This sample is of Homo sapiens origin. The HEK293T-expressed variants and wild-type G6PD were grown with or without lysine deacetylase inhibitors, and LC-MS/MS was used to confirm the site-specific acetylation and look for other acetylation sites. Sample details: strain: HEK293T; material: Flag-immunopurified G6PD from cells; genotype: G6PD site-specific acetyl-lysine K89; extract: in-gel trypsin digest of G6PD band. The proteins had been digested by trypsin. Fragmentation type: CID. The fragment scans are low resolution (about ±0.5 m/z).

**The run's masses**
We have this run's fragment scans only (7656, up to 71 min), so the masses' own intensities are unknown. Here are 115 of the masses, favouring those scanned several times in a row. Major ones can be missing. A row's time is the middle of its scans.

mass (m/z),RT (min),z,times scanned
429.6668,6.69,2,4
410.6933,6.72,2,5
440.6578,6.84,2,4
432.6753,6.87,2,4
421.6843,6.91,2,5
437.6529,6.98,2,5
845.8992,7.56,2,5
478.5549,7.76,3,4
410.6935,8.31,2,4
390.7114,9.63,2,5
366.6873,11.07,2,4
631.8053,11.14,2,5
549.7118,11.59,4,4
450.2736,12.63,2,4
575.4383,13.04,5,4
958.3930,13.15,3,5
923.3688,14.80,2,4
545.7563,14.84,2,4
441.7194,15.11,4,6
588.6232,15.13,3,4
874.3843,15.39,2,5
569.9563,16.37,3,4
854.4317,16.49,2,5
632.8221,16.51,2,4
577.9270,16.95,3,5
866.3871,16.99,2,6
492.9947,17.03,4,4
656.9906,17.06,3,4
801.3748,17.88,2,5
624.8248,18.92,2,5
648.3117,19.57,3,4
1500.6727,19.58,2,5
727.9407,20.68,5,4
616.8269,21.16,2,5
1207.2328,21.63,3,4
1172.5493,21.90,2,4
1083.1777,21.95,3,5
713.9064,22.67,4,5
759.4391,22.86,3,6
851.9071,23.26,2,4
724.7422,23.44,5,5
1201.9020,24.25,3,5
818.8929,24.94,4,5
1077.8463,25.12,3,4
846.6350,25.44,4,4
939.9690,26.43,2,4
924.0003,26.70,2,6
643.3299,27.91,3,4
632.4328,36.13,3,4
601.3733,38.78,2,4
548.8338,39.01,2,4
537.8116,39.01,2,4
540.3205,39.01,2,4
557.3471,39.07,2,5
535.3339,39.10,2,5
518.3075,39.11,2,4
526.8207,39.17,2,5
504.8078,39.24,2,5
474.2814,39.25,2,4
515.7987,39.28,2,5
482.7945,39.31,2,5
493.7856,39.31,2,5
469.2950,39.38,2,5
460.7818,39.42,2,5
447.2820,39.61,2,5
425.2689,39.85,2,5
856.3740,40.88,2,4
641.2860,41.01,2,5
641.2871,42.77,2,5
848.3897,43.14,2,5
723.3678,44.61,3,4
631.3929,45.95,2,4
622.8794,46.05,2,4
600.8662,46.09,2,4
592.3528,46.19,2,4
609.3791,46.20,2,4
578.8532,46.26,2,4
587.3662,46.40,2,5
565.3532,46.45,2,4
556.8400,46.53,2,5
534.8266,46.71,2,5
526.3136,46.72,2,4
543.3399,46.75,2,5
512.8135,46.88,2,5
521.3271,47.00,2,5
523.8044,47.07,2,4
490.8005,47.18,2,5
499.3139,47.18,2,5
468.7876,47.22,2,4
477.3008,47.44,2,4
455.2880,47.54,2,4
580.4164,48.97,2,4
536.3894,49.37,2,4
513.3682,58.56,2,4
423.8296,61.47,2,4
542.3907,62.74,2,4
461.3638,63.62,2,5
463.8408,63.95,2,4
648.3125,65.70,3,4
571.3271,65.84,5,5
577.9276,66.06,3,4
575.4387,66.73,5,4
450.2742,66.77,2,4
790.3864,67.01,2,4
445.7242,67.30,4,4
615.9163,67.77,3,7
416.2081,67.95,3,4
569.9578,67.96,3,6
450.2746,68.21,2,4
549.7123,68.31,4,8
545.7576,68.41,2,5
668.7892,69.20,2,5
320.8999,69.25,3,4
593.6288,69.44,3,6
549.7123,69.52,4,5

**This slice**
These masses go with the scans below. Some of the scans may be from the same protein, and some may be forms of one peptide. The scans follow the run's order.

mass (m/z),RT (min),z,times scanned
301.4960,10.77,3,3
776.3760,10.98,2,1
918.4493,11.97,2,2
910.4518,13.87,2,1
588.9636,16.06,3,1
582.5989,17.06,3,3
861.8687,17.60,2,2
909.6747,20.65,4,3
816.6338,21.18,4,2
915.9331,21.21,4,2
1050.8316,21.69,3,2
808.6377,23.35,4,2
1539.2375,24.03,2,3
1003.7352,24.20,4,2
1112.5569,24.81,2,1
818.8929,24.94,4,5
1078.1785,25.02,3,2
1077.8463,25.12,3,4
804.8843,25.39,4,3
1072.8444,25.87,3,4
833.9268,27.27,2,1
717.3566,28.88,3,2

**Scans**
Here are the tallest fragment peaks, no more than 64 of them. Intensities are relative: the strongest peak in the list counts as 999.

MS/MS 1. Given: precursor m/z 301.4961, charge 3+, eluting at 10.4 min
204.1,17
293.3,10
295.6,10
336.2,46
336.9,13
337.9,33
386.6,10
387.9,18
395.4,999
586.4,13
Fragment assignments: y5^2+ (337.9); y6^2+ +D (395.4)
Hits:
- IDH[Carbamidomethyl]YLGK [60%]
- ID[Carbamidomethyl]HYLGK [5%]
Protein: Glucose-6-phosphate 1-dehydrogenase (G6PD, P11413), if the peptide is right

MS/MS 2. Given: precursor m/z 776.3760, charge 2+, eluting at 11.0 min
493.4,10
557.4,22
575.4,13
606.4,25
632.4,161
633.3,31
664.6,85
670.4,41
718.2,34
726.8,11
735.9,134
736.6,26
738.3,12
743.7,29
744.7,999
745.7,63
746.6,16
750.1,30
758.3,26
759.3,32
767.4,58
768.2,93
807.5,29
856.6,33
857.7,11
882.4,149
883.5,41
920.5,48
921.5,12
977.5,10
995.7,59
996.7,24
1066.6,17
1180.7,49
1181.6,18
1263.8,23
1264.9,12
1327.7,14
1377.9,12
Fragment assignments: y5 (575.4); y6 +G (632.4); y8 +HL (882.4); y9 +L (995.7); y11 +NA (1180.7); y12^2+ +M[Oxidation] (664.6); b6 (670.4); b7 +H (807.5); b8 +L (920.5); b12 (1263.8); y6 isotope (633.3); y8 isotope (883.5); b8 isotope (921.5); y9 isotope (996.7); y11 isotope (1181.6); b12 isotope (1264.9)
Hits:
- SHM[Oxidation]NALHLGSQANR [99%]
Protein: Glucose-6-phosphate 1-dehydrogenase (G6PD, P11413)

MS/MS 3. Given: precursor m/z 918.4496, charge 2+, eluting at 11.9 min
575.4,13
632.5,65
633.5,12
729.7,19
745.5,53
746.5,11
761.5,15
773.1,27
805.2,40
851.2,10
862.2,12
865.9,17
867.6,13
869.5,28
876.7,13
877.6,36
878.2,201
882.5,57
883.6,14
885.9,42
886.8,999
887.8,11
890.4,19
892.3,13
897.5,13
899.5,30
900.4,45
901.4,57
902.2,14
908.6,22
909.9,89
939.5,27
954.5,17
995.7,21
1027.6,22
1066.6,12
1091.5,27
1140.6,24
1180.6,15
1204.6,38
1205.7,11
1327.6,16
Fragment assignments: nothing assigned
Hits: not identified

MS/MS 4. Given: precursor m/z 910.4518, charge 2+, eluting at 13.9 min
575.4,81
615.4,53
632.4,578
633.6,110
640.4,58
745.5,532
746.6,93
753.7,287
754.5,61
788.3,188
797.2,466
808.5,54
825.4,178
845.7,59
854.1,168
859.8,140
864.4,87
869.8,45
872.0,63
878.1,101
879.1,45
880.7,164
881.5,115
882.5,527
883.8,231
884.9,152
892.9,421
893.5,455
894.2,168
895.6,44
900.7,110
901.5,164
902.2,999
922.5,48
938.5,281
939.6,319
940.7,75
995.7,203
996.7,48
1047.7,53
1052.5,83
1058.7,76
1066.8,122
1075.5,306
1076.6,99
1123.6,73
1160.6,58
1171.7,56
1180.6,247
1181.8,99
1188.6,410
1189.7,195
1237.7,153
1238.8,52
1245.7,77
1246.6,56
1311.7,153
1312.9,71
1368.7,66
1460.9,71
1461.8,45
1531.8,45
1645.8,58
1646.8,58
Against scan 2, this peptide measures about 268.15 Da heavier. Shared peaks include that scan's y5, y6, y8, y9 and y11. Shifted by that mass: scan 2's b6 to 938.5 (b8 here), b7 to 1075.5 (b9 here), b8 to 1188.6 (b10 here), b12 to 1531.8 (b14 here).
Fragment assignments: y5 (575.4); y6 +G (632.4); y7 +L (745.5); y8 +H (882.5); y9 +L (995.7); y11 +NA (1180.6); y12 +M (1311.7); y13^2+ +H[Carbamidomethyl] (753.7); y14^2+ +S (797.2); y15^2+ +N (854.1); b5 (640.4); b7 +NA (825.4); b8 +L (938.5); b9 +H (1075.5); b10 +L (1188.6); b11 +G (1245.7); b13 +SQ (1460.9); b14 +A (1531.8); b15 +N (1645.8); b7-NH3 (808.5); b9-NH3 (1058.7); b10-NH3 (1171.7); a10 (1160.6); p-H2O^2+ (901.5); y6 isotope (633.6); y7 isotope (746.6); y9 isotope (996.7); b9 isotope (1076.6); y11 isotope (1181.8); b10 isotope (1189.7); b11 isotope (1246.6); b13 isotope (1461.8); b15 isotope (1646.8)
Hits:
- LNSH[Carbamidomethyl]MNALHLGSQANR [50%]
- LNSHM[Carbamidomethyl]NALHLGSQANR [25%]
Protein: Glucose-6-phosphate 1-dehydrogenase (G6PD, P11413), if the peptide is right

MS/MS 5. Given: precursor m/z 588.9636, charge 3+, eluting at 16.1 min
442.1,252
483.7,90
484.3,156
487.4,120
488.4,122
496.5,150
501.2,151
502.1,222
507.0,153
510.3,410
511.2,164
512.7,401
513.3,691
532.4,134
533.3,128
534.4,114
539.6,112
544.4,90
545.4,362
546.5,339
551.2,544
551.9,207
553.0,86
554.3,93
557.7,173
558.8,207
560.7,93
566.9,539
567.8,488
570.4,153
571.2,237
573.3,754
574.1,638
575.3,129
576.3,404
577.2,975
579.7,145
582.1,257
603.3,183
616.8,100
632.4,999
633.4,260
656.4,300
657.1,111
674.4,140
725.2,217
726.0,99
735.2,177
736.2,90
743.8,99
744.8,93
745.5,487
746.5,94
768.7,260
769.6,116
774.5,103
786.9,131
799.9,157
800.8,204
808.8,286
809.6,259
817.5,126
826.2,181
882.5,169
Fragment assignments: nothing assigned
Hits: no peptide assigned

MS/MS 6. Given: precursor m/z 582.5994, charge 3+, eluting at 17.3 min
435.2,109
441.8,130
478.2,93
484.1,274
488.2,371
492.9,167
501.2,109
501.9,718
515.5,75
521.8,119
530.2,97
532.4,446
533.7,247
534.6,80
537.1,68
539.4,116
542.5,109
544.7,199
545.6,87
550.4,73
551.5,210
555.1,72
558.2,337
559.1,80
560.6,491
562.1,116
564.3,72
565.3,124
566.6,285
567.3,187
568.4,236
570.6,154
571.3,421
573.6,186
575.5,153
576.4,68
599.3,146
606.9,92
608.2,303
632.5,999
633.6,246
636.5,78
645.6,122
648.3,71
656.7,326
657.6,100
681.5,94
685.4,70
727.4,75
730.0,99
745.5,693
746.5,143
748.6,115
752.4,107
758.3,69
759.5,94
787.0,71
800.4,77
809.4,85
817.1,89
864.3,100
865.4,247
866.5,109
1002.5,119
Fragment assignments: nothing assigned
Hits: unidentified

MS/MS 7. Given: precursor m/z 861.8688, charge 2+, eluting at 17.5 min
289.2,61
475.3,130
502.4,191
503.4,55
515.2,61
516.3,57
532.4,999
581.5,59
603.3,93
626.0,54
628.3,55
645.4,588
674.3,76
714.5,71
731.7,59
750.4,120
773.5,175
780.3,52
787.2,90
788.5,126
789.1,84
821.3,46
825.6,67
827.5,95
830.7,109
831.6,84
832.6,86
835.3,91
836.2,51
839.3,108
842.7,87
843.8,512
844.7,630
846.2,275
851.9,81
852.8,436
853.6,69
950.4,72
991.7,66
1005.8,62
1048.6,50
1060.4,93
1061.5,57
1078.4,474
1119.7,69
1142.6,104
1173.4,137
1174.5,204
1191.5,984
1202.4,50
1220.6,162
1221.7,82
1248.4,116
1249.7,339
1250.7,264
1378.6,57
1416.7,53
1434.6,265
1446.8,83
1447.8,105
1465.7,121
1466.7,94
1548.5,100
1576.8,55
Fragment assignments: y2 +NR (289.2); y3 +W (475.3); y4 +G (532.4); y5 +I (645.4); y6 +Q (773.5); y8 +MS (991.7); y9 +C[Trioxidation] (1142.6); b5 (581.5); b8 +C[Trioxidation]MS (950.4); b9 +Q (1078.4); b10 +I (1191.5); b11 +G (1248.4); b12 +W (1434.6); y4-NH3 (515.2); y5-NH3 (628.3); b9-H2O (1060.4); b10-NH3 (1174.5); b12-H2O (1416.7); p-H2O^2+ (852.8)
Hits:
- NIHESC[Trioxidation]MSQIGWNR [90%]
Protein: Glucose-6-phosphate 1-dehydrogenase (G6PD, P11413)

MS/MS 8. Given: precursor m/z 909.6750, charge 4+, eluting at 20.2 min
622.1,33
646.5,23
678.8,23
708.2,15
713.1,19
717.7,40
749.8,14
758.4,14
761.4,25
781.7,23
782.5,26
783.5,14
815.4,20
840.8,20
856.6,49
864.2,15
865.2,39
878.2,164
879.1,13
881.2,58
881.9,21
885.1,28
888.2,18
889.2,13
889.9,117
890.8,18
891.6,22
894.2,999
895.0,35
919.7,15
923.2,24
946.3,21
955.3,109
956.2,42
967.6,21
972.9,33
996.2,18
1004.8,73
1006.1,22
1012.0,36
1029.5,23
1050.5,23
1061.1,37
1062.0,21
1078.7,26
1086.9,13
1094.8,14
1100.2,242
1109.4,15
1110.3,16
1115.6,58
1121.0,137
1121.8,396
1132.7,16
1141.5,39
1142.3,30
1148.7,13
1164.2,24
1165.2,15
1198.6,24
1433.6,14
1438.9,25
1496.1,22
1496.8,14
Fragment assignments: y5 (646.5); y6 +D (761.4); y17^2+ (955.3); y19^2+ +LV (1061.1); b29^3+ (1121.0); y23-H2O^3+ (889.9)
Hits:
- DVMQNHLLQM[Dioxidation]LC[Carbamidomethyl]LVAM[Oxidation]EKPASTNSDDVRDEK [55%]
- DVM[Dioxidation]QNHLLQMLC[Carbamidomethyl]LVAM[Oxidation]EKPASTNSDDVRDEK [30%]
Protein: Glucose-6-phosphate 1-dehydrogenase (G6PD, P11413)

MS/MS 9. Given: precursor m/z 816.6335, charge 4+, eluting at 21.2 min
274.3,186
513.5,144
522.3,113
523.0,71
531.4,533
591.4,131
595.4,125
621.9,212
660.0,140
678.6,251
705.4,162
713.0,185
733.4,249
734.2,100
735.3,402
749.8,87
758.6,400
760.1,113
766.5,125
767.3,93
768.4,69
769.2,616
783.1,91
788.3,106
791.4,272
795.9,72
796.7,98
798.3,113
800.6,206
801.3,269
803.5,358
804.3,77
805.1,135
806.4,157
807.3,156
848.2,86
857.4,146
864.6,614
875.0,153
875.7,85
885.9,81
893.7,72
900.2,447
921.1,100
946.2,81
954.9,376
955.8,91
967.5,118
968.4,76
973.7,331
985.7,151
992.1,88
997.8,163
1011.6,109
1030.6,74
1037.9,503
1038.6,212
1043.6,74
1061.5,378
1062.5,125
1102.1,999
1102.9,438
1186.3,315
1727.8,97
Fragment assignments: y2 +VR (274.3); y5 +SDD (591.4); y6 +N (705.4); y7 +T (806.4); y8 +S (893.7); y10 +PA (1061.5); y10^2+ (531.4); y11^2+ +K (595.4); y12^2+ +E (660.0); y13^2+ +M[Oxidation] (733.4); y14^2+ +A (769.2); y16^2+ +LV (875.0); y17^2+ +C[Carbamidomethyl] (954.9); y18^2+ +L (1011.6); b10^2+ (621.9); b11^2+ +L (678.6); b12^2+ +C[Carbamidomethyl] (758.6); b14 +LV (1727.8); b14^2+ (864.6); b15^2+ +A (900.2); b17^2+ +M[Oxidation]E (1037.9); b18^2+ +K (1102.1); b18^3+ (735.3); b20^2+ +PA (1186.3); b20^3+ (791.4); b24^3+ (921.1); b26^3+ +DD (997.8); b27^3+ +V (1030.6); y7-H2O (788.3); y10-H2O (1043.6); y14-H2O^2+ (760.1); y17-H2O^2+ (946.2); b16^2+ or y25^3+ (973.7); y10 isotope (1062.5)
Hits:
- DVMQNHLLQM[Dioxidation]LC[Carbamidomethyl]LVAM[Oxidation]EKPASTNSDDVR [60%]
- DVM[Dioxidation]QNHLLQMLC[Carbamidomethyl]LVAM[Oxidation]EKPASTNSDDVR [25%]
Protein: Glucose-6-phosphate 1-dehydrogenase (G6PD, P11413)

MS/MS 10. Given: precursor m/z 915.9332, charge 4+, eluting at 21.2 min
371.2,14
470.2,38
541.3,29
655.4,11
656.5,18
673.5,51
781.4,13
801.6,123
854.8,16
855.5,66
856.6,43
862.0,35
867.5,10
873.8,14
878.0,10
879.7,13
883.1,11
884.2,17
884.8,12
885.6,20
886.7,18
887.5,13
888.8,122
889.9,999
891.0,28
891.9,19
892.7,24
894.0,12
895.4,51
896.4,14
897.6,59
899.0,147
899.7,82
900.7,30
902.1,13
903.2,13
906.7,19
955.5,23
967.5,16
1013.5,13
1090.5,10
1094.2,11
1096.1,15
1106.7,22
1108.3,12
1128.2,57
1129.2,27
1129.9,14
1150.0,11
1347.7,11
Fragment assignments: nothing assigned
Hits: not identified

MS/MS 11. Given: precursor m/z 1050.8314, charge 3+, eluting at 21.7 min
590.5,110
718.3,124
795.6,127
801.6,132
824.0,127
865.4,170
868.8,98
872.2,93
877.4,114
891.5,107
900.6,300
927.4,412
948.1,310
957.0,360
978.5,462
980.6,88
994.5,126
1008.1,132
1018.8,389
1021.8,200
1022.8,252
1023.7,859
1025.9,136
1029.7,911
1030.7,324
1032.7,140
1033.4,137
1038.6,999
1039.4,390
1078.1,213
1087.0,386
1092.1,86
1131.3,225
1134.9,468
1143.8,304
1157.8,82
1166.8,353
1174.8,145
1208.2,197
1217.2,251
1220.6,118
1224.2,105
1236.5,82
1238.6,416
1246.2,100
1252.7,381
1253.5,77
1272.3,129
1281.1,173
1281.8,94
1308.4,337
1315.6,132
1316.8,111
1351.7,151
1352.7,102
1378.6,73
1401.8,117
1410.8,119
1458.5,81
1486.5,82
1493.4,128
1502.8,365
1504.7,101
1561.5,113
Fragment assignments: y6 (590.5); y8 +GA (718.3); y9 +M[Oxidation] (865.4); y10 +I (978.5); y12 +FI (1238.6); y13 +I (1351.7); y15^2+ +TH[Carbamidomethyl] (824.0); y20^2+ (1131.3); y21^2+ +A (1166.8); y22^2+ +D (1224.2); y23^2+ +G (1252.7); y25^3+ +FQ (927.4); y27^3+ +EL (1008.1); b13 (1504.7); b15^2+ +TH[Carbamidomethyl] (900.6); b16^2+ +I (957.0); b18^2+ +FI (1087.0); b19^2+ +I (1143.8); b20^2+ +M[Oxidation] (1217.2); b22^2+ +GA (1281.1); b25^2+ +SGD (1410.8); b27^2+ +LA (1502.8); y12-H2O (1220.6); b13-H2O (1486.5); b15-H2O^2+ (891.5); b16-H2O^2+ (948.1); b18-H2O^2+ (1078.1); b20-H2O^2+ (1208.2); b21-H2O^2+ (1236.5); b22-H2O^2+ (1272.3); b23-H2O^2+ (1315.6); b25-H2O^2+ (1401.8); y13 isotope (1352.7)
Hits:
- EELFQGDAFHQSDTH[Carbamidomethyl]IFIIM[Oxidation]GASGDLAK [45%]
- EELFQGDAFH[Carbamidomethyl]QSDTHIFIIM[Oxidation]GASGDLAK [15%]
- EELFQGDAFHQSD[Carbamidomethyl]THIFIIM[Oxidation]GASGDLAK [10%]
Protein: Glucose-6-phosphate 1-dehydrogenase (G6PD, P11413), if the peptide is right

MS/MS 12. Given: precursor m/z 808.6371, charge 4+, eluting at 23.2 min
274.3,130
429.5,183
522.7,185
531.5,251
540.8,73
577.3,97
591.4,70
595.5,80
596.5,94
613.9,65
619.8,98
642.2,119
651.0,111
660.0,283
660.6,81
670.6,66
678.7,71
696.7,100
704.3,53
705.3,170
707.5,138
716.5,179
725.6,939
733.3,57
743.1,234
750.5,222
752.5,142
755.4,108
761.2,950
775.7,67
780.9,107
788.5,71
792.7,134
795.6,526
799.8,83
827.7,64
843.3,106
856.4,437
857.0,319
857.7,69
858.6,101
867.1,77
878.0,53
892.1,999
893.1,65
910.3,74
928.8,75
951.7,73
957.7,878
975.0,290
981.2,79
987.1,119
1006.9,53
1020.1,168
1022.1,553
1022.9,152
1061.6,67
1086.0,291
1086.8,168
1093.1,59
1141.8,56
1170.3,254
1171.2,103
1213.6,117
Fragment assignments: y2 +VR (274.3); y5 +SDD (591.4); y6 +N (705.3); y11^2+ (595.5); y12^2+ +E (660.0); y16^2+ (867.1); b10^2+ (613.9); b12^2+ +LC[Carbamidomethyl] (750.5); b14^2+ +LV (856.4); b15^2+ +A (892.1); b16^2+ +M (957.7); b17^2+ +E (1022.1); b18^2+ +K (1086.0); b20^2+ +PA (1170.3); b21^2+ +S (1213.6); b22^3+ +T (843.3); b26^3+ (987.1); b27^3+ +V (1020.1); y7-H2O (788.5); y10^2+ or b9-H2O^2+ (531.5); y13^2+ or b6 (725.6); y14^2+ or y20^3+ (761.2)
Hits:
- DVMQNHLLQM[Oxidation]LC[Carbamidomethyl]LVAMEKPASTNSDDVR [85%]
- DVM[Oxidation]QNHLLQMLC[Carbamidomethyl]LVAMEKPASTNSDDVR [10%]
Protein: Glucose-6-phosphate 1-dehydrogenase (G6PD, P11413)

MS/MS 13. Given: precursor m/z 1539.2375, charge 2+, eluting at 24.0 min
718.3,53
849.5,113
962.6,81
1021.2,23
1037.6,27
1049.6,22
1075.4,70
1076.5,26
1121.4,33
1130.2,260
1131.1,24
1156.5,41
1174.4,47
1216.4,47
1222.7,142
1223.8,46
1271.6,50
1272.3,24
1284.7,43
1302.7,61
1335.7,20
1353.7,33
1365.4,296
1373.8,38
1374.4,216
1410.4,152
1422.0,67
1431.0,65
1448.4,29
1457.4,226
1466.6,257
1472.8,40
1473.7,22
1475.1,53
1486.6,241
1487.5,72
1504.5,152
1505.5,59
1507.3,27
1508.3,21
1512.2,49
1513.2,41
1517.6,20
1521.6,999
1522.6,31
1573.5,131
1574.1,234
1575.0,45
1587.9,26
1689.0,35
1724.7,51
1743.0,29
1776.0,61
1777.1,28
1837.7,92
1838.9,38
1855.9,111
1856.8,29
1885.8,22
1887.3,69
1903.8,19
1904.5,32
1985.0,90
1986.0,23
Fragment assignments: y8 (718.3); y9 +M (849.5); y10 +I (962.6); y12 +FI (1222.7); y13 +I (1335.7); y14 +H (1472.8); y15 +T (1574.1); y16 +D (1689.0); y17 +S (1776.0); y19^2+ +HQ (1021.2); y21^2+ +AF (1130.2); y25^2+ (1353.7); y26^2+ +L (1410.4); b9 (1037.6); b10 +H (1174.4); b11 +Q (1302.7); b13 +SD (1504.5); b16 +THI (1855.9); b25^2+ (1374.4); y18-H2O (1885.8); b10-H2O (1156.5); b11-H2O (1284.7); b13-H2O (1486.6); b14-H2O (1587.9); b15-H2O (1724.7); b16-H2O (1837.7); b17-H2O (1985.0); b25-H2O^2+ (1365.4); b27-H2O^2+ (1457.4); y12 isotope (1223.8); y14 isotope (1473.7); b13-H2O isotope (1487.5); b13 isotope (1505.5); y15 isotope (1575.0); y17 isotope (1777.1); b16 isotope (1856.8)
Hits:
- EELFQGDAFHQSDTHIFIIMGASGDLAK [99%]
Protein: Glucose-6-phosphate 1-dehydrogenase (G6PD, P11413)

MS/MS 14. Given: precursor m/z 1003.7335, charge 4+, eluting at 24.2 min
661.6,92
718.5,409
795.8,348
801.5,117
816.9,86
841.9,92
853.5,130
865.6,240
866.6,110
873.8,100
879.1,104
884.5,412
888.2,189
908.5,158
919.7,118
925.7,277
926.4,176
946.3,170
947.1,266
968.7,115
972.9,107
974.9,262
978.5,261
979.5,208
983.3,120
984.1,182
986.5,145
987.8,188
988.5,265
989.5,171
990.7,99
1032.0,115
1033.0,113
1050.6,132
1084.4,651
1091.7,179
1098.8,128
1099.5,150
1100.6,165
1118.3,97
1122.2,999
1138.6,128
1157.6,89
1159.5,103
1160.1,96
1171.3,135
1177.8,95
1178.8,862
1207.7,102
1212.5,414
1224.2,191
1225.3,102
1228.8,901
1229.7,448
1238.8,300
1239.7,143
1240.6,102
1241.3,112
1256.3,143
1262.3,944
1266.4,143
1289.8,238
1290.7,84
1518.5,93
Fragment assignments: y8 (718.5); y9 +M[Oxidation] (865.6); y10 +I (978.5); y11 +I (1091.7); y12 +F (1238.8); y15^2+ +THI (795.8); y23^2+ (1224.2); y33^3+ (1228.8); b21^2+ (1212.5); y9 isotope (866.6); y10 isotope (979.5); y12 isotope (1239.7)
Hits:
- TQVC[Trioxidation]GILREELFQGDAFHQSDTHIFIIM[Oxidation]GASGDLAK [30%]
Protein: Glucose-6-phosphate 1-dehydrogenase (G6PD, P11413), if the peptide is right

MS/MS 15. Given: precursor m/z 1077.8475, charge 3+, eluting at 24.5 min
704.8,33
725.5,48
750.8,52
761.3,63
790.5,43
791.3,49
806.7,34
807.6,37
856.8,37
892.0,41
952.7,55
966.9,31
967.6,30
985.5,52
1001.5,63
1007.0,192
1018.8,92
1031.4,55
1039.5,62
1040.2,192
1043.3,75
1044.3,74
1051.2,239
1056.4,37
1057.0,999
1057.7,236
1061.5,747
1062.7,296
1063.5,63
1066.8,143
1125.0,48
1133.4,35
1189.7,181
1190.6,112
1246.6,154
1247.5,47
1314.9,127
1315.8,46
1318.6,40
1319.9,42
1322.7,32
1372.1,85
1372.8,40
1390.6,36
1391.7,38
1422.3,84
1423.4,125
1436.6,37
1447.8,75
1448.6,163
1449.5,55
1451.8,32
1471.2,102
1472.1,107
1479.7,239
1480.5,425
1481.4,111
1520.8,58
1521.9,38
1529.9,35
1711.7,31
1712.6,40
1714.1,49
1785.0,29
Fragment assignments: y10 (1061.5); y12 +EK (1318.6); y13^2+ +M (725.5); y23^2+ (1314.9); y24^2+ +N (1372.1); b8 (967.6); b14 (1711.7); b15^2+ +A (892.0); b25^2+ (1422.3); b26^2+ +D (1479.7); y11 or y21^2+ (1189.7); b26-NH3^2+ or b26-H2O^2+ (1471.2); y10 isotope (1062.7); b14 isotope (1712.6)
Hits:
- DVM[Oxidation]QNHLLQMLC[Carbamidomethyl]LVAMEKPASTNSDDVR [75%]
- DVMQNHLLQM[Oxidation]LC[Carbamidomethyl]LVAMEKPASTNSDDVR [15%]
Protein: Glucose-6-phosphate 1-dehydrogenase (G6PD, P11413)

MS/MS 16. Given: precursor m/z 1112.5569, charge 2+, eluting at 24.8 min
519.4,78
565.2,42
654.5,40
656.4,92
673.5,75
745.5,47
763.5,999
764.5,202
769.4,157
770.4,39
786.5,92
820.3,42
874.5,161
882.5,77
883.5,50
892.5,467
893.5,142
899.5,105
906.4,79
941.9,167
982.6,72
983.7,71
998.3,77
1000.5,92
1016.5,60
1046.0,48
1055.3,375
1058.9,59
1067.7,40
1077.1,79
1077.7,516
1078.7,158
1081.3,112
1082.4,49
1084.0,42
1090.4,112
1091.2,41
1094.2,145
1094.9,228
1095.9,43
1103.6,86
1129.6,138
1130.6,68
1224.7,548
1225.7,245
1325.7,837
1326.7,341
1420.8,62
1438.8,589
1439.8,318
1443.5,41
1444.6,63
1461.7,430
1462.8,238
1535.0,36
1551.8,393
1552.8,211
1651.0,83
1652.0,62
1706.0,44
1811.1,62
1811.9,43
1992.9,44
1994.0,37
Fragment assignments: y5 (519.4); y7 +PF (763.5); y8 +E (892.5); y9 +K[Carbamidomethyl] (1077.7); y10 +F (1224.7); y11 +T (1325.7); y12 +L (1438.8); y13 +I (1551.8); y14 +V (1651.0); y15 +C[Carbamidomethyl] (1811.1); y16^2+ +A (941.9); y17^2+ +I (998.3); y18^2+ +N (1055.3); b6 (673.5); b7 +I (786.5); b8 +L (899.5); b9 +T (1000.5); b12 +FK[Carbamidomethyl]E (1461.7); b14 +PF (1706.0); b17 +GTE (1992.9); y7-H2O (745.5); y8-H2O (874.5); y11-H2O^2+ (654.5); y12-H2O (1420.8); y13-NH3 (1535.0); b6-NH3 (656.4); b7-NH3 (769.4); b8-NH3 (882.5); b9-H2O (982.6); b10-H2O (1129.6); p-H2O^2+ (1103.6); y7 isotope (764.5); b7-NH3 isotope (770.4); b8-NH3 isotope (883.5); y8 isotope (893.5); y9 isotope (1078.7); y10 isotope (1225.7); y11 isotope (1326.7); y12 isotope (1439.8); b12 isotope (1462.8); y13 isotope (1552.8); y14 isotope (1652.0); y15 isotope (1811.9); b17 isotope (1994.0)
Hits:
- DNIAC[Carbamidomethyl]VILTFK[Carbamidomethyl]EPFGTEGR [90%]
Protein: Glucose-6-phosphate 1-dehydrogenase (G6PD, P11413)

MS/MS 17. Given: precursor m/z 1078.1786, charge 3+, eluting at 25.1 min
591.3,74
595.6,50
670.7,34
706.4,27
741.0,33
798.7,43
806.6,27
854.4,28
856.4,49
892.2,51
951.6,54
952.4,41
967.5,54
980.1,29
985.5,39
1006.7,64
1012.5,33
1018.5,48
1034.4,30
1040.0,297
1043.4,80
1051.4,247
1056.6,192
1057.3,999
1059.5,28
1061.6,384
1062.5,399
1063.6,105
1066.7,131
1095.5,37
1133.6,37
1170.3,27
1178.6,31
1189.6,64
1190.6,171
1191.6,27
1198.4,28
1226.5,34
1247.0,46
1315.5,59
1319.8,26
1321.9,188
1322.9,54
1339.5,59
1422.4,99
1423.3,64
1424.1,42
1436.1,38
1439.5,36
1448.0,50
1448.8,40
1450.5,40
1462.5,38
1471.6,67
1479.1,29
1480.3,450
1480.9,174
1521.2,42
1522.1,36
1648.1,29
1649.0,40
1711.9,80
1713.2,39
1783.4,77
Compared with scan 12, this peptide measures about 0.99 Da heavier. Shared peaks include that scan's b14^2+, b15^2+, b20^2+ and y5.
Fragment assignments: y5 (591.3); y6 +N[Deamidated] (706.4); y10 (1062.5); y11 +K (1190.6); y12 +E (1319.8); y20^2+ (1133.6); y27^3+ (1040.0); b7 (854.4); b8 +L (967.5); b9 +Q (1095.5); b10 +M (1226.5); b14 (1711.9); b14^2+ (856.4); b15^2+ +A (892.2); b20^2+ (1170.3); b23^2+ +STN[Deamidated] (1321.9); b25^2+ +SD (1422.4); b26^2+ +D (1480.3); y10 isotope (1063.6); y11 isotope (1191.6)
Hits:
- DVM[Oxidation]QNHLLQMLC[Carbamidomethyl]LVAMEKPASTN[Deamidated]SDDVR [90%]
Protein: Glucose-6-phosphate 1-dehydrogenase (G6PD, P11413)

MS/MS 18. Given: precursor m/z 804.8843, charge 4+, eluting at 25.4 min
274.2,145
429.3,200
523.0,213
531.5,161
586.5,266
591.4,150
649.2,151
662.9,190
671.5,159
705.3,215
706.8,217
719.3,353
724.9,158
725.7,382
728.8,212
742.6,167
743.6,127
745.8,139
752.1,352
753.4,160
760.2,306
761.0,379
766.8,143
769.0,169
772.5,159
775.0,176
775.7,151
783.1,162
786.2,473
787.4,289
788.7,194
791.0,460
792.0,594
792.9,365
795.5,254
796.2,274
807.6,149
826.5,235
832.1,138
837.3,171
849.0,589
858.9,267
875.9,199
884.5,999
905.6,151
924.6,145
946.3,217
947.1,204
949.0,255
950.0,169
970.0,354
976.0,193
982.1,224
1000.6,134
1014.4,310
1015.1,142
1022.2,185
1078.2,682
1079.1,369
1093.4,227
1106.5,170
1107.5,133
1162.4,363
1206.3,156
Fragment assignments: y2 +VR (274.2); y5 +SDD (591.4); y6 +N (705.3); y14^2+ (761.0); b11^2+ (662.9); b14^2+ +C[Carbamidomethyl]LV (849.0); b15^2+ +A (884.5); b17^2+ +ME (1014.4); b20^2+ +KPA (1162.4); b20^3+ (775.7); b21^2+ +S (1206.3); b26^3+ (982.1); b19^3+ or y14-H2O^2+ (752.1)
Hits:
- DVMQNHLLQ[Deamidated]MLC[Carbamidomethyl]LVAMEKPASTNSDDVR [40%]
- DVMQN[Deamidated]HLLQMLC[Carbamidomethyl]LVAMEKPASTNSDDVR [30%]
- DVMQ[Deamidated]NHLLQMLC[Carbamidomethyl]LVAMEKPASTNSDDVR [25%]
Protein: Glucose-6-phosphate 1-dehydrogenase (G6PD, P11413)

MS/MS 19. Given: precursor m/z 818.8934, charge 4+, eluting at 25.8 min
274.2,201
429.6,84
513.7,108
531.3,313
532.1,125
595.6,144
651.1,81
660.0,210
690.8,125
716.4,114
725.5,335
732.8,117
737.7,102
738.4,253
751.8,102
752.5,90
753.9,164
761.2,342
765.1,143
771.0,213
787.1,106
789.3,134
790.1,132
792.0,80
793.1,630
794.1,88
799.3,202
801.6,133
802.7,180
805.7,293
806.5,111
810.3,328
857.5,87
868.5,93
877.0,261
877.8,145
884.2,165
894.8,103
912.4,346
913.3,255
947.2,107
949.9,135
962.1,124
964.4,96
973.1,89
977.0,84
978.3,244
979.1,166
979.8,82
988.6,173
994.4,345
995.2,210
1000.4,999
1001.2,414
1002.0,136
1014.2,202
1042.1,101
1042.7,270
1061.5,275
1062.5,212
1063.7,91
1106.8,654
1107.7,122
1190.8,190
Fragment assignments: nothing assigned
Hits: unknown

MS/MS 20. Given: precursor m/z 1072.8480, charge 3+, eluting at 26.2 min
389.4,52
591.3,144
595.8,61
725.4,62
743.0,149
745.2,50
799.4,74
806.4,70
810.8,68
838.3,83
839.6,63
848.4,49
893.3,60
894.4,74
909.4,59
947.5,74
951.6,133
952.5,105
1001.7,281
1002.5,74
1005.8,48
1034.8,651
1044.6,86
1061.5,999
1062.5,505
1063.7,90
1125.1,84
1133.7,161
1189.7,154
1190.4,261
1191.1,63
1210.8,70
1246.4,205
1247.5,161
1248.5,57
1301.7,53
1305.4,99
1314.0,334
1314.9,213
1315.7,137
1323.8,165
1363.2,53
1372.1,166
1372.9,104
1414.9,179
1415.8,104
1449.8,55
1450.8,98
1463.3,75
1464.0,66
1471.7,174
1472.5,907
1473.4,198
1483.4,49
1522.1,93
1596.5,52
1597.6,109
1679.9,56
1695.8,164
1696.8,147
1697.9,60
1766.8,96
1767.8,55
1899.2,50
Fragment assignments: y3 +DVR (389.4); y5 +SD (591.3); y8 +STN[Deamidated] (894.4); y10 +PA (1062.5); y11^2+ +K (595.8); y13 +ME (1450.8); y15^2+ +VA (810.8); y20^2+ (1133.7); y21^2+ +L (1190.4); y24^2+ +NHL (1372.1); y26^3+ +MQ (1001.7); y27^3+ +V (1034.8); b6 (725.4); b7 +L (838.3); b8 +L (951.6); b10 +QM (1210.8); b11 +L (1323.8); b14 +C[Carbamidomethyl]LV (1695.8); b14^2+ (848.4); b15 +A (1766.8); b23^2+ (1314.0); b25^2+ +SD (1414.9); b26^2+ +D (1472.5); b27^2+ +V (1522.1); y10-H2O (1044.6); y12-H2O (1301.7); y24-H2O^2+ (1363.2); b9-H2O (1061.5); b14-H2O^2+ (839.6); b26-H2O^2+ (1463.3); y10 isotope (1063.7); b14 isotope (1696.8); b15 isotope (1767.8)
Hits:
- DVMQNHLLQMLC[Carbamidomethyl]LVAMEKPASTN[Deamidated]SDDVR [40%]
- DVMQNHLLQMLC[Carbamidomethyl]LVAMEKPASTNSDDVR isolated at M+1 [30%]
Protein: Glucose-6-phosphate 1-dehydrogenase (G6PD, P11413), if the peptide is right

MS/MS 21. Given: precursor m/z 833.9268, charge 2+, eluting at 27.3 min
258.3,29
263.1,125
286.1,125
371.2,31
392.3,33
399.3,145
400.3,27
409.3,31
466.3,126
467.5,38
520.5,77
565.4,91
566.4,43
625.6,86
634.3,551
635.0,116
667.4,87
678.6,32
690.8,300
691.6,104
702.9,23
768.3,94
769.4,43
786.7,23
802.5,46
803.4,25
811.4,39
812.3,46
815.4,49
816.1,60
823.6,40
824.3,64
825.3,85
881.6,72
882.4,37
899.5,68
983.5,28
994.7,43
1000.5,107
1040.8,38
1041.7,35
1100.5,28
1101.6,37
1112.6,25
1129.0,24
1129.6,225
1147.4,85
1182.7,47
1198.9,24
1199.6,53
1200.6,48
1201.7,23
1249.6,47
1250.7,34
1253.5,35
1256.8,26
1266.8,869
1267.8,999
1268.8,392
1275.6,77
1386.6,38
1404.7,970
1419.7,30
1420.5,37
Against scan 16, this peptide measures about 557.26 Da lighter. The peaks in common include that scan's b8 and b9. Moved by the same mass: that scan's y10 to 667.4 (y5 here), y11 to 768.3 (y6 here), y13 to 994.7 (y8 here).
Fragment assignments: y2 +PF (263.1); y3 +E (392.3); y5 +FK (667.4); y6 +T (768.3); y8 +IL (994.7); b8 (899.5); b9 +T (1000.5); b10 +F (1147.4); b11 +K (1275.6); b12 +E (1404.7); y12-H2O (1419.7); b9-NH3 (983.5); b10-H2O (1129.6); b12-H2O (1386.6)
Hits:
- DNIAC[Carbamidomethyl]VILTFKEPF [99%]
Protein: Glucose-6-phosphate 1-dehydrogenase (G6PD, P11413)

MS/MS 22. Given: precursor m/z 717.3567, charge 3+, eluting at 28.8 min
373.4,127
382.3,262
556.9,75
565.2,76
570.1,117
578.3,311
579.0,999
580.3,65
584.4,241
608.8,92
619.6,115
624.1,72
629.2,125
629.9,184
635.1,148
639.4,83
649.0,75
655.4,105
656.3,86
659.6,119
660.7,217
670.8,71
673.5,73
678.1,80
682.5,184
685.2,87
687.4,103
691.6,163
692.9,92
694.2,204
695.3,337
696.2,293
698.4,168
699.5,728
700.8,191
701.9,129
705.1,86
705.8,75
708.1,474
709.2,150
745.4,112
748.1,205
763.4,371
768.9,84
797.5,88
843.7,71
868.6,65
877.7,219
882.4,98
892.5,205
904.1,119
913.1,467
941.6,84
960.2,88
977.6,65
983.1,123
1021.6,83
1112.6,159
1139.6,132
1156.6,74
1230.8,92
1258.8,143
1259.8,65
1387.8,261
Compared with scan 16, this peptide measures about 74.05 Da lighter. Shared peaks include scan 16's y7 and y8. Shifted by that mass: that scan's b12 to 1387.8.
Fragment assignments: y7 (763.4); y7^2+ (382.3); y8 +E (892.5); y10^2+ +FK (584.4); y11^2+ +T (635.1); y12^2+ +L (691.6); y13^2+ +I (748.1); y14^2+ +V (797.5); y15^2+ +C[Carbamidomethyl] (877.7); y16^2+ +A (913.1); b8 (882.4); b11 +TFK (1258.8); b11^2+ (629.9); b12 +E (1387.8); b17^2+ (960.2); y7-H2O (745.4); y15-H2O^2+ (868.6); b6-NH3 (639.4); b10-H2O (1112.6); b10-H2O^2+ (556.9); b11 isotope (1259.8)
Hits:
- DN[Ammonia-loss]IAC[Carbamidomethyl]VILTFKEPFGTEGR [70%]
Protein: Glucose-6-phosphate 1-dehydrogenase (G6PD, P11413), if the peptide is right

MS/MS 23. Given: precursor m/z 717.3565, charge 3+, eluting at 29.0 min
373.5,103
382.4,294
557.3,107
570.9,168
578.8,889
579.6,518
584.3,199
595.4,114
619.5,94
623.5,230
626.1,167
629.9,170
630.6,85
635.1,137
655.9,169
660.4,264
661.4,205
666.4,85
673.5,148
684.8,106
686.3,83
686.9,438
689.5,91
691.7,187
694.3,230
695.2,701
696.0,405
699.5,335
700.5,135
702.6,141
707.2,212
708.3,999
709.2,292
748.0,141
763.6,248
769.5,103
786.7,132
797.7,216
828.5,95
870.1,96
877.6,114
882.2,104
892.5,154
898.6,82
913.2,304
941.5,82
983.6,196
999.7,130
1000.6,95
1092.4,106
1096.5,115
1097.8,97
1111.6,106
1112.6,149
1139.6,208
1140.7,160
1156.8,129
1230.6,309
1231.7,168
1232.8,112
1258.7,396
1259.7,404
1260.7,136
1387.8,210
Relative to scan 16, this peptide measures about 74.05 Da lighter. Shared peaks include scan 16's y7 and y8. Shifted by that mass: that scan's b12 to 1387.8.
Fragment assignments: y6 (666.4); y7 +P (763.6); y7^2+ (382.4); y8 +E (892.5); y10^2+ +FK (584.3); y11^2+ +T (635.1); y12^2+ +L (691.7); y13^2+ +I (748.0); y14^2+ +V (797.7); y15^2+ +C[Carbamidomethyl] (877.6); y16^2+ +A (913.2); b5 (557.3); b7 +VI (769.5); b9 +LT (983.6); b11 +FK (1258.7); b11^2+ (629.9); b12 +E (1387.8)
Hits:
- DN[Ammonia-loss]IAC[Carbamidomethyl]VILTFKEPFGTEGR [70%]
Protein: Glucose-6-phosphate 1-dehydrogenase (G6PD, P11413), if the peptide is right

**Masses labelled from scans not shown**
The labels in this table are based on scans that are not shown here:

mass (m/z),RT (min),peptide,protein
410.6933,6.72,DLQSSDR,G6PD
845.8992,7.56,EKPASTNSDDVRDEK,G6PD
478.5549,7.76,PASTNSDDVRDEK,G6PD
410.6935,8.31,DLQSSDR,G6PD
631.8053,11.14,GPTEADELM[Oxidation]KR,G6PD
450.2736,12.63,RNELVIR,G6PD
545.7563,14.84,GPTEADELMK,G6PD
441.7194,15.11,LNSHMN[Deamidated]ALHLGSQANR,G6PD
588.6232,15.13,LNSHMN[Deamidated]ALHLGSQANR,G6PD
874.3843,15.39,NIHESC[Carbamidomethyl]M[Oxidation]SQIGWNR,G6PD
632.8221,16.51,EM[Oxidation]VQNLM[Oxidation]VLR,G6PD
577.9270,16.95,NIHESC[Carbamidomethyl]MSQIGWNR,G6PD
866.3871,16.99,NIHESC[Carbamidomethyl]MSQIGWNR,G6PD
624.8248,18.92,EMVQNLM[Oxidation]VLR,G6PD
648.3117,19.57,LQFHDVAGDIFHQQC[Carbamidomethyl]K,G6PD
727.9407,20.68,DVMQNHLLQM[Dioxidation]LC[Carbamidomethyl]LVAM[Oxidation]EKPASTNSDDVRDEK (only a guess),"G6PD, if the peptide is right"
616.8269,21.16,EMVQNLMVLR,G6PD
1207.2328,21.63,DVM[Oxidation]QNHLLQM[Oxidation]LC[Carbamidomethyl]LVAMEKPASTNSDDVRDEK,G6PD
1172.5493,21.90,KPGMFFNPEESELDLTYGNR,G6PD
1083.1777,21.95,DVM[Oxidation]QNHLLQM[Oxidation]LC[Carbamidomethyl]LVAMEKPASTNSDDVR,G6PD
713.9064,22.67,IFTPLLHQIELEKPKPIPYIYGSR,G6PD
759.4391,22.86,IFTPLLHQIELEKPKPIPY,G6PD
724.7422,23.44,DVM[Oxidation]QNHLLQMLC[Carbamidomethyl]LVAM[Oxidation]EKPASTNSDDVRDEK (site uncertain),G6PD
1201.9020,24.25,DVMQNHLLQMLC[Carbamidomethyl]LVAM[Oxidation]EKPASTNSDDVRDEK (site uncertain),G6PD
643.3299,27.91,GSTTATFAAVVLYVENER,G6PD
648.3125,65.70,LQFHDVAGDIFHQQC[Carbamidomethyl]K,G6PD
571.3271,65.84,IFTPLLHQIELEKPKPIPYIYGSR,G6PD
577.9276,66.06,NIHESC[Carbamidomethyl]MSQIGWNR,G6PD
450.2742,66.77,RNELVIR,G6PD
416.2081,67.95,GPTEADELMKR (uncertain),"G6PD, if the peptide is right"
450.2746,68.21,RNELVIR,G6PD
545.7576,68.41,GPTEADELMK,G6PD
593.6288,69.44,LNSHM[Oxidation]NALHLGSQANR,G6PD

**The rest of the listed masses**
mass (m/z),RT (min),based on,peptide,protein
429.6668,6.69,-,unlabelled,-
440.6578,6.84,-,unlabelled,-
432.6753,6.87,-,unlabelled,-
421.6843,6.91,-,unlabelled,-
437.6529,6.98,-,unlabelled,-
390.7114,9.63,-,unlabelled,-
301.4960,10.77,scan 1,IDH[Carbamidomethyl]YLGK (uncertain),"G6PD, if the peptide is right"
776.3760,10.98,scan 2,SHM[Oxidation]NALHLGSQANR,G6PD
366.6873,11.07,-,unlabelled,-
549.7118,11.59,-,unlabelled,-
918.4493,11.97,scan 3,unlabelled,-
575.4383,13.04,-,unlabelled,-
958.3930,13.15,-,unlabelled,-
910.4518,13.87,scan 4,LNSH[Carbamidomethyl]MNALHLGSQANR (uncertain),"G6PD, if the peptide is right"
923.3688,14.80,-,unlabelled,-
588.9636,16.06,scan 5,unlabelled,-
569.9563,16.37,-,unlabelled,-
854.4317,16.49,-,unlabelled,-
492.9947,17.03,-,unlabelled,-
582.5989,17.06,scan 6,unlabelled,-
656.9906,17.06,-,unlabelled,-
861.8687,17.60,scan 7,NIHESC[Trioxidation]MSQIGWNR,G6PD
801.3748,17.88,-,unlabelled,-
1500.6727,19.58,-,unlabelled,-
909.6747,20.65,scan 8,DVMQNHLLQM[Dioxidation]LC[Carbamidomethyl]LVAM[Oxidation]EKPASTNSDDVRDEK (site uncertain),G6PD
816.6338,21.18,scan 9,DVMQNHLLQM[Dioxidation]LC[Carbamidomethyl]LVAM[Oxidation]EKPASTNSDDVR (site uncertain),G6PD
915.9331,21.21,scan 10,unlabelled,-
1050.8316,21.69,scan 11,EELFQGDAFHQSDTH[Carbamidomethyl]IFIIM[Oxidation]GASGDLAK (only a guess),"G6PD, if the peptide is right"
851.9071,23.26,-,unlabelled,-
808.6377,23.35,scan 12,DVMQNHLLQM[Oxidation]LC[Carbamidomethyl]LVAMEKPASTNSDDVR (site uncertain),G6PD
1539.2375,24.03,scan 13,EELFQGDAFHQSDTHIFIIMGASGDLAK,G6PD
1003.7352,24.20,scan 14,TQVC[Trioxidation]GILREELFQGDAFHQSDTHIFIIM[Oxidation]GASGDLAK (only a guess),"G6PD, if the peptide is right"
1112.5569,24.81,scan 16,DNIAC[Carbamidomethyl]VILTFK[Carbamidomethyl]EPFGTEGR,G6PD
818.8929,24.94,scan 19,unlabelled,-
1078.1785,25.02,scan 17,DVM[Oxidation]QNHLLQMLC[Carbamidomethyl]LVAMEKPASTN[Deamidated]SDDVR,G6PD
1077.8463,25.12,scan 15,DVM[Oxidation]QNHLLQMLC[Carbamidomethyl]LVAMEKPASTNSDDVR (site uncertain),G6PD
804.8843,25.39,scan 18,DVMQNHLLQ[Deamidated]MLC[Carbamidomethyl]LVAMEKPASTNSDDVR (site uncertain),G6PD
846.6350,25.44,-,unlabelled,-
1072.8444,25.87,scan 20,DVMQNHLLQMLC[Carbamidomethyl]LVAMEKPASTN[Deamidated]SDDVR (only a guess),"G6PD, if the peptide is right"
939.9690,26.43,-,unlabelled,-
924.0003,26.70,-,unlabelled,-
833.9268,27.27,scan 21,DNIAC[Carbamidomethyl]VILTFKEPF,G6PD
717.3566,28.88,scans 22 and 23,DN[Ammonia-loss]IAC[Carbamidomethyl]VILTFKEPFGTEGR (uncertain),"G6PD, if the peptide is right"
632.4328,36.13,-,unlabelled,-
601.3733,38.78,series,"likely an ethoxylated polymer, in a series 44.026 Da apart in neutral mass",-
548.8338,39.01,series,"likely an ethoxylated polymer, in a series 44.026 Da apart in neutral mass",-
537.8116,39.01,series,"likely an ethoxylated polymer, in a series 44.026 Da apart in neutral mass",-
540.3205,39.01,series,"likely an ethoxylated polymer, in a series 44.026 Da apart in neutral mass",-
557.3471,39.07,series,"likely an ethoxylated polymer, in a series 44.026 Da apart in neutral mass",-
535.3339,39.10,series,"likely an ethoxylated polymer, in a series 44.026 Da apart in neutral mass",-
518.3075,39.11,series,"likely an ethoxylated polymer, in a series 44.026 Da apart in neutral mass",-
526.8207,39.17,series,"likely an ethoxylated polymer, in a series 44.026 Da apart in neutral mass",-
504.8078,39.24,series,"likely an ethoxylated polymer, in a series 44.026 Da apart in neutral mass",-
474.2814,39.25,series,"likely an ethoxylated polymer, in a series 44.026 Da apart in neutral mass",-
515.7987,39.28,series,"likely an ethoxylated polymer, in a series 44.026 Da apart in neutral mass",-
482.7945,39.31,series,"likely an ethoxylated polymer, in a series 44.026 Da apart in neutral mass",-
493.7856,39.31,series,"likely an ethoxylated polymer, in a series 44.026 Da apart in neutral mass",-
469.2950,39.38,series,"likely an ethoxylated polymer, in a series 44.026 Da apart in neutral mass",-
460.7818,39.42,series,"likely an ethoxylated polymer, in a series 44.026 Da apart in neutral mass",-
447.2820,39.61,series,"likely an ethoxylated polymer, in a series 44.026 Da apart in neutral mass",-
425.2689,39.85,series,"likely an ethoxylated polymer, in a series 44.026 Da apart in neutral mass",-
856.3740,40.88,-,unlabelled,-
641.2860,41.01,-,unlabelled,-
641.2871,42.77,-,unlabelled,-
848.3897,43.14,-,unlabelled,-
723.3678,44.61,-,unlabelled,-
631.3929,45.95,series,"likely an ethoxylated polymer, in a series 44.026 Da apart in neutral mass",-
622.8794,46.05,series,"likely an ethoxylated polymer, in a series 44.026 Da apart in neutral mass",-
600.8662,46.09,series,"likely an ethoxylated polymer, in a series 44.026 Da apart in neutral mass",-
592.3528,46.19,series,"likely an ethoxylated polymer, in a series 44.026 Da apart in neutral mass",-
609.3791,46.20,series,"likely an ethoxylated polymer, in a series 44.026 Da apart in neutral mass",-
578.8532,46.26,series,"likely an ethoxylated polymer, in a series 44.026 Da apart in neutral mass",-
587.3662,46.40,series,"likely an ethoxylated polymer, in a series 44.026 Da apart in neutral mass",-
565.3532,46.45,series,"likely an ethoxylated polymer, in a series 44.026 Da apart in neutral mass",-
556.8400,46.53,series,"likely an ethoxylated polymer, in a series 44.026 Da apart in neutral mass",-
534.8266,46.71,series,"likely an ethoxylated polymer, in a series 44.026 Da apart in neutral mass",-
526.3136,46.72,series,"likely an ethoxylated polymer, in a series 44.026 Da apart in neutral mass",-
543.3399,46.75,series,"likely an ethoxylated polymer, in a series 44.026 Da apart in neutral mass",-
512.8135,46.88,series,"likely an ethoxylated polymer, in a series 44.026 Da apart in neutral mass",-
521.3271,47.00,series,"likely an ethoxylated polymer, in a series 44.026 Da apart in neutral mass",-
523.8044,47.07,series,"likely an ethoxylated polymer, in a series 44.026 Da apart in neutral mass",-
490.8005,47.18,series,"likely an ethoxylated polymer, in a series 44.026 Da apart in neutral mass",-
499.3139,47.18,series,"likely an ethoxylated polymer, in a series 44.026 Da apart in neutral mass",-
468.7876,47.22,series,"likely an ethoxylated polymer, in a series 44.026 Da apart in neutral mass",-
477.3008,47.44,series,"likely an ethoxylated polymer, in a series 44.026 Da apart in neutral mass",-
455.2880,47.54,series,"likely an ethoxylated polymer, in a series 44.026 Da apart in neutral mass",-
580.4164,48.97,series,"likely an ethoxylated polymer, in a series 44.026 Da apart in neutral mass",-
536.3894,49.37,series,"likely an ethoxylated polymer, in a series 44.026 Da apart in neutral mass",-
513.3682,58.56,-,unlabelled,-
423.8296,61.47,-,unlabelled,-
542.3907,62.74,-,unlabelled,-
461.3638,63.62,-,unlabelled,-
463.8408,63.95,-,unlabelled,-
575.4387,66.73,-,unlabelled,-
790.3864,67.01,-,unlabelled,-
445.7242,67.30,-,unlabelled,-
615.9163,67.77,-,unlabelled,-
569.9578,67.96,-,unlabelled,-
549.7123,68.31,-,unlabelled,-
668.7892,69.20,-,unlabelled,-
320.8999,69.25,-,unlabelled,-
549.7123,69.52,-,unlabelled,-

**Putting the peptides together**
- Scans 2, 7, 8, 9, 12, 13, 15, 16, 17, 18 and 21: 7 peptides of Glucose-6-phosphate 1-dehydrogenase (G6PD, P11413). These scans cover residues 18-45, 123-136, 153-166, 228-246 and 258-288 of its 515 residues. Scans 1, 4, 11, 14, 20, 22 and 23 may belong here too.